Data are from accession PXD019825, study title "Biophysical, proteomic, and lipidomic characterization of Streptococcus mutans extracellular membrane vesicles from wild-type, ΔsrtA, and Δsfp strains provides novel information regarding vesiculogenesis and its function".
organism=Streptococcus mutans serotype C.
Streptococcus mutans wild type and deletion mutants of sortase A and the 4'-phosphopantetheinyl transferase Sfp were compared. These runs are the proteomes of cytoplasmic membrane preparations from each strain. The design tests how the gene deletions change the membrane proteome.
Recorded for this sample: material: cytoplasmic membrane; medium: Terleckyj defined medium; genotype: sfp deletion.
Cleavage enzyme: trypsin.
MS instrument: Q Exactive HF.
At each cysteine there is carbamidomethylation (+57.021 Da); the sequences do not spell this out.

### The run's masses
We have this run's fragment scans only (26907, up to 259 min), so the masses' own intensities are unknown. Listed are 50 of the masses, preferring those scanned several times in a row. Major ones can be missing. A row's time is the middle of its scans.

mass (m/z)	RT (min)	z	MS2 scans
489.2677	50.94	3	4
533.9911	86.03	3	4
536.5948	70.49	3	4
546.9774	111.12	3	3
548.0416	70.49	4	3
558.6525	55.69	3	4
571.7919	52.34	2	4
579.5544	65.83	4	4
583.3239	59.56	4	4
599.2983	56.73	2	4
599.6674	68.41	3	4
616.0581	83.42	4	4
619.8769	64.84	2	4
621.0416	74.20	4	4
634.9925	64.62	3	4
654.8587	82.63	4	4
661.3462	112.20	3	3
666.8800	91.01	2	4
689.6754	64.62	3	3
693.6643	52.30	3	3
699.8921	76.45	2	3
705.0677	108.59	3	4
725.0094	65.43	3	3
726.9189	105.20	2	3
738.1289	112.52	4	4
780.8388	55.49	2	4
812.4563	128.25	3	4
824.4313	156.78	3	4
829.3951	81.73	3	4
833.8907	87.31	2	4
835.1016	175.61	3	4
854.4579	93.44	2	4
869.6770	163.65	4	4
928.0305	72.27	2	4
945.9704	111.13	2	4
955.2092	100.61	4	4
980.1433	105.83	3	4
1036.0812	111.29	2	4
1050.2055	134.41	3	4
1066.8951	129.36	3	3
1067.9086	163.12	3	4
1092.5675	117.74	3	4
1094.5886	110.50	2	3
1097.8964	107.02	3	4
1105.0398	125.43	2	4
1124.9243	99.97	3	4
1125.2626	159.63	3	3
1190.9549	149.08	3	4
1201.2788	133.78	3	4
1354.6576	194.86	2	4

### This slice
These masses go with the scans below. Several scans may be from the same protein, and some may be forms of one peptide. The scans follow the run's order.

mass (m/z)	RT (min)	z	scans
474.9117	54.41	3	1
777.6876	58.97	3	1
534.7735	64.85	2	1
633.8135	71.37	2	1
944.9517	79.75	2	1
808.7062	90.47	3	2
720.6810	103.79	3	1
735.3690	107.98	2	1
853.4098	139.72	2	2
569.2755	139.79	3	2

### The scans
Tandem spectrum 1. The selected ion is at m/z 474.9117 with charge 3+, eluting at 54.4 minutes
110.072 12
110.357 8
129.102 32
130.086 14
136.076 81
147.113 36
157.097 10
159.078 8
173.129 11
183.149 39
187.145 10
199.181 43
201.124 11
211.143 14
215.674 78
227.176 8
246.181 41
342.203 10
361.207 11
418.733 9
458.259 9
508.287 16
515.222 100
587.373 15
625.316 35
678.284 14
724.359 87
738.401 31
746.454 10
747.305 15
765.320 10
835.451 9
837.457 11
Proposed sequence: RNEDYSALLDVK [99%]
Fragment assignments: 515.222 = b4, 136.076 = imm(Y), 246.181 = y2, 147.113 = y1, 129.102 = y1-18, 587.373 = y5, 747.305 = b6-18, 130.086 = y1-17, 678.284 = b5, 361.207 = y3, 342.203 = int. LLD, 765.320 = b6

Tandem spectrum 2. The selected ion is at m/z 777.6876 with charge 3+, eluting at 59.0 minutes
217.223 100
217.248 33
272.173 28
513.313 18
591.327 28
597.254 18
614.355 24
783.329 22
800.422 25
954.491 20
Proposed sequence: HLGCEWLGQTSDM[Oxidation]GETIQPR [90%]
Fragment assignments: 272.173 = y2, 800.422 = y7, 614.355 = y5, 783.329 = b6, 597.254 = b5, 513.313 = y4

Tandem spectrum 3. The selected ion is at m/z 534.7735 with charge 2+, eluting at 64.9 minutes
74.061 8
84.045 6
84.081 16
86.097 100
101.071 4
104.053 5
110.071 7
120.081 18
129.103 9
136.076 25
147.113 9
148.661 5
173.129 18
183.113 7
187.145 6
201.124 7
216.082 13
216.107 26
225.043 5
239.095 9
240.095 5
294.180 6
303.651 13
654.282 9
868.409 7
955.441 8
Proposed sequence: LSTLNDMFK [99%]
Fragment assignments: 86.097 = imm(L/I), 173.129 = a2, 120.081 = imm(F), 84.081 = imm(K-17), 129.103 = y1-18, 654.282 = y5, 147.113 = y1, 74.061 = imm(T), 955.441 = y8, 201.124 = b2, 183.113 = b2-18, 868.409 = y7, 294.180 = y2, 104.053 = imm(M)

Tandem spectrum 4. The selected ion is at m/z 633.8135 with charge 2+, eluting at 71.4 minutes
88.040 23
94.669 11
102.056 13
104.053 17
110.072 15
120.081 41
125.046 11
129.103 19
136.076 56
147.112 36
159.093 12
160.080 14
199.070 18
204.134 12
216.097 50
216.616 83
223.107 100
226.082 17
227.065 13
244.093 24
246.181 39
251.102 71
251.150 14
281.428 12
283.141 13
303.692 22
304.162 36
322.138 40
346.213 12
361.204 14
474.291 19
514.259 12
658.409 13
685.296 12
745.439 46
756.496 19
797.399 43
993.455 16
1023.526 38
Compared with scan 1, this peptide measures about 156.10 Da lighter. The peaks in common include scan 1's y1, y2 and y3.
Proposed sequence: NEDYSALLDVK [99%]
Fragment assignments: 136.076 = imm(Y), 216.097 = a2, 745.439 = y7, 322.138 = int. YSA, 246.181 = y2, 1023.526 = y9, 147.112 = y1, 244.093 = b2, 88.040 = imm(D), 474.291 = y4, 129.103 = y1-18, 226.082 = b2-18, 361.204 = y3, 227.065 = b2-17, 658.409 = y6, 102.056 = imm(E)

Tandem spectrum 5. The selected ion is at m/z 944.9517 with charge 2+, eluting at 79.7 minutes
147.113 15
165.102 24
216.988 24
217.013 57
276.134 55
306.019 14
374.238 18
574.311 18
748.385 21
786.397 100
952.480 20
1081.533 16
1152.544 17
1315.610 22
Proposed sequence: FQANIYAEGFSEANLSK [90%]
Fragment assignments: 276.134 = b2, 1315.610 = y12, 748.385 = y7, 952.480 = y9, 1152.544 = y11, 1081.533 = y10, 147.113 = y1

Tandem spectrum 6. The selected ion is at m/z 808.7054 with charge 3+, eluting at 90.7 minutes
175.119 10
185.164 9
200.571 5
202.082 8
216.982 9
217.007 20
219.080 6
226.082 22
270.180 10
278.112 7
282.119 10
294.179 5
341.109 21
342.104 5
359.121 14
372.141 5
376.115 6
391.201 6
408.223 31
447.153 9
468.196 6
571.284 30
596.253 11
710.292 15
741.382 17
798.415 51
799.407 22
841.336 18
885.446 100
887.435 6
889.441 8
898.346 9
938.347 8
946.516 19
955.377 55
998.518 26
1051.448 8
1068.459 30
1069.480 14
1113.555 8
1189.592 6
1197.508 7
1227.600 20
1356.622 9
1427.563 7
Proposed sequence: GSHWQNMGGIENDLSGGLYNFK [99%]
Fragment assignments: 885.446 = y8, 955.377 = b9, 798.415 = y7, 408.223 = y3, 1068.459 = b10, 571.284 = y4, 998.518 = y9, 1227.600 = y11, 841.336 = b7, 741.382 = y6, 710.292 = b6, 596.253 = b5, 282.119 = b3, 1356.622 = y12, 898.346 = b8, 938.347 = b9-17, 1113.555 = y10, 202.082 = int. SGG, 1051.448 = b10-17, 1197.508 = b11, 278.112 = int. YN, 391.201 = y3-17, 468.196 = b4, 294.179 = y2

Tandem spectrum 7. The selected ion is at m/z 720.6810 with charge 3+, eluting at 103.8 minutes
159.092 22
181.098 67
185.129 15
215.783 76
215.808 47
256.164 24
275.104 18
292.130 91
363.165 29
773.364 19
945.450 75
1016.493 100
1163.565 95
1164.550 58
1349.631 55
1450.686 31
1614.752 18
Proposed sequence: YQAAIYTWFATANHAFER [90%]
Fragment assignments: 1016.493 = y9, 1163.565 = y10, 292.130 = b2, 945.450 = y8, 1349.631 = y11, 1450.686 = y12, 363.165 = b3, 256.164 = int. AAI, 159.092 = imm(W), 773.364 = y6, 275.104 = b2-17, 185.129 = int. AI

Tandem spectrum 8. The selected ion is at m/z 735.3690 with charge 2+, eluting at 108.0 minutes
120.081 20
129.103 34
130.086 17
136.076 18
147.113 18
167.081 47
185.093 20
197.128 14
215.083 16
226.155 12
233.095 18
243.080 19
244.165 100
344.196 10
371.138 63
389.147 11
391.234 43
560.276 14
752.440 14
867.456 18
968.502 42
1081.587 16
Proposed sequence: EMQLTDFTLFPK [99%]
Fragment assignments: 244.165 = y2, 371.138 = b3-18, 391.234 = y3, 968.502 = y8, 129.103 = y1-18, 120.081 = imm(F), 243.080 = b2-18, 147.113 = y1, 233.095 = a2, 867.456 = y7, 130.086 = y1-17, 1081.587 = y9, 752.440 = y6, 226.155 = y2-18, 389.147 = b3

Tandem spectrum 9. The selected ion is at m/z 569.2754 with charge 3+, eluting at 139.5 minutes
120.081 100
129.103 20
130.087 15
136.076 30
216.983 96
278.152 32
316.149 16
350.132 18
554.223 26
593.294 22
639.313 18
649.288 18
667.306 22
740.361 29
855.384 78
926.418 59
Proposed sequence: FGGYELLADFSDLMK [99%]
Fragment assignments: 120.081 = imm(F), 855.384 = y7, 926.418 = y8, 278.152 = y2, 136.076 = imm(Y), 740.361 = y6, 554.223 = b5, 593.294 = y5, 667.306 = b6, 129.103 = y1-18, 639.313 = a6, 350.132 = int. GYE, 649.288 = b6-18, 316.149 = int. SDL, 130.087 = y1-17

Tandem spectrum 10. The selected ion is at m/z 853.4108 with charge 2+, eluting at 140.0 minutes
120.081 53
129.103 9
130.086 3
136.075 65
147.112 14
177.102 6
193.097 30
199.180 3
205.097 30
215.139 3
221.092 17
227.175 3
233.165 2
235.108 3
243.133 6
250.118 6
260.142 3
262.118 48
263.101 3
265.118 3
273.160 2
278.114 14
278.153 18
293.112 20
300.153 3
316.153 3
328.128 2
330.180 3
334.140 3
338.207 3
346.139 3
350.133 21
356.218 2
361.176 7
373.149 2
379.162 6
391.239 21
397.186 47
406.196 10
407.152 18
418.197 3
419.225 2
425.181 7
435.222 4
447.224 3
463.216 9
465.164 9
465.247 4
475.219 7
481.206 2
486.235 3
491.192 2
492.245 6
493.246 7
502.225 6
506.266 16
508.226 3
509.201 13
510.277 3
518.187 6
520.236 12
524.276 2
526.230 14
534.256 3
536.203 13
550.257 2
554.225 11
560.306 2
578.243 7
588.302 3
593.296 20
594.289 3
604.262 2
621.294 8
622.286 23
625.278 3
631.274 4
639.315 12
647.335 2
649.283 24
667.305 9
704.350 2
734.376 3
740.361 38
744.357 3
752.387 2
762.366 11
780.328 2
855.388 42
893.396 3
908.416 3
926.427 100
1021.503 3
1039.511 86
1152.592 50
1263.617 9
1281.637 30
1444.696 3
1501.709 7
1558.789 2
The same neutral mass as scan 9, in a different charge state and at about the same time. Recurring here: that scan's b5, b6, y2, y5, y6, y7 and y8.
Proposed sequence: FGGYELLADFSDLMK [99%]
Fragment assignments: 926.427 = y8, 1039.511 = y9, 136.075 = imm(Y), 120.081 = imm(F), 1152.592 = y10, 262.118 = b3, 397.186 = a4, 855.388 = y7, 740.361 = y6, 193.097 = int. GY-28, 1281.637 = y11, 205.097 = b2, 350.133 = int. GYE, 391.239 = y3, 593.296 = y5, 293.112 = int. YE, 278.153 = y2, 407.152 = int. GGYE, 221.092 = int. GY, 506.266 = y4, 147.112 = y1, 278.114 = int. GGY, 526.230 = a5, 639.315 = a6, 554.225 = b5, 406.196 = int. YEL, 1263.617 = y11-18, 129.103 = y1-18, 463.216 = int. GYEL, 465.164 = int. DFSD, 667.305 = b6, 1501.709 = y13, 425.181 = b4, 243.133 = int. EL, 177.102 = a2, 300.153 = int. LAD, 130.086 = y1-17, 908.416 = y8-18, 199.180 = int. LL-28, 447.224 = int. LADF, 265.118 = int. YE-28, 215.139 = int. EL-28, 338.207 = int. ELL-18, 334.140 = int. ADF, 1021.503 = y9-18, 260.142 = y2-18, 227.175 = int. LL, 235.108 = int. FS, 1444.696 = y12, 263.101 = int. DF, 356.218 = int. ELL

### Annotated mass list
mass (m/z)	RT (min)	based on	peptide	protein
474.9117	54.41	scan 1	RNEDYSALLDVK	MerR family transcriptional regulator (A0AAX1K477)
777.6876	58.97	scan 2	HLGCEWLGQTSDM[Oxidation]GETIQPR	murM
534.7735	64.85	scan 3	LSTLNDMFK	MerR family transcriptional regulator (A0AAX1K477)
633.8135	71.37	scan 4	NEDYSALLDVK	MerR family transcriptional regulator (A0AAX1K477)
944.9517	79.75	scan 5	FQANIYAEGFSEANLSK	murM
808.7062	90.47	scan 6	GSHWQNMGGIENDLSGGLYNFK	murM
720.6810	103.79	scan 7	YQAAIYTWFATANHAFER	murM
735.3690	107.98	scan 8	EMQLTDFTLFPK	Peptidase (Q8DRR6)
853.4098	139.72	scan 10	FGGYELLADFSDLMK	murM
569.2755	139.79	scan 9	FGGYELLADFSDLMK	murM

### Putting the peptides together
- Scans 1, 3 and 4: 3 peptides of MerR family transcriptional regulator (IGS65_001895, A0AAX1K477). These scans cover residues 4-15 and 92-100 of its 116 residues.
- Scans 2, 5, 6, 7, 9 and 10: 5 peptides of Peptidoglycan branched peptide synthesis protein MurM (murM, Q8DV07). These scans cover residues 136-172, 190-204 and 326-365 of its 404 residues.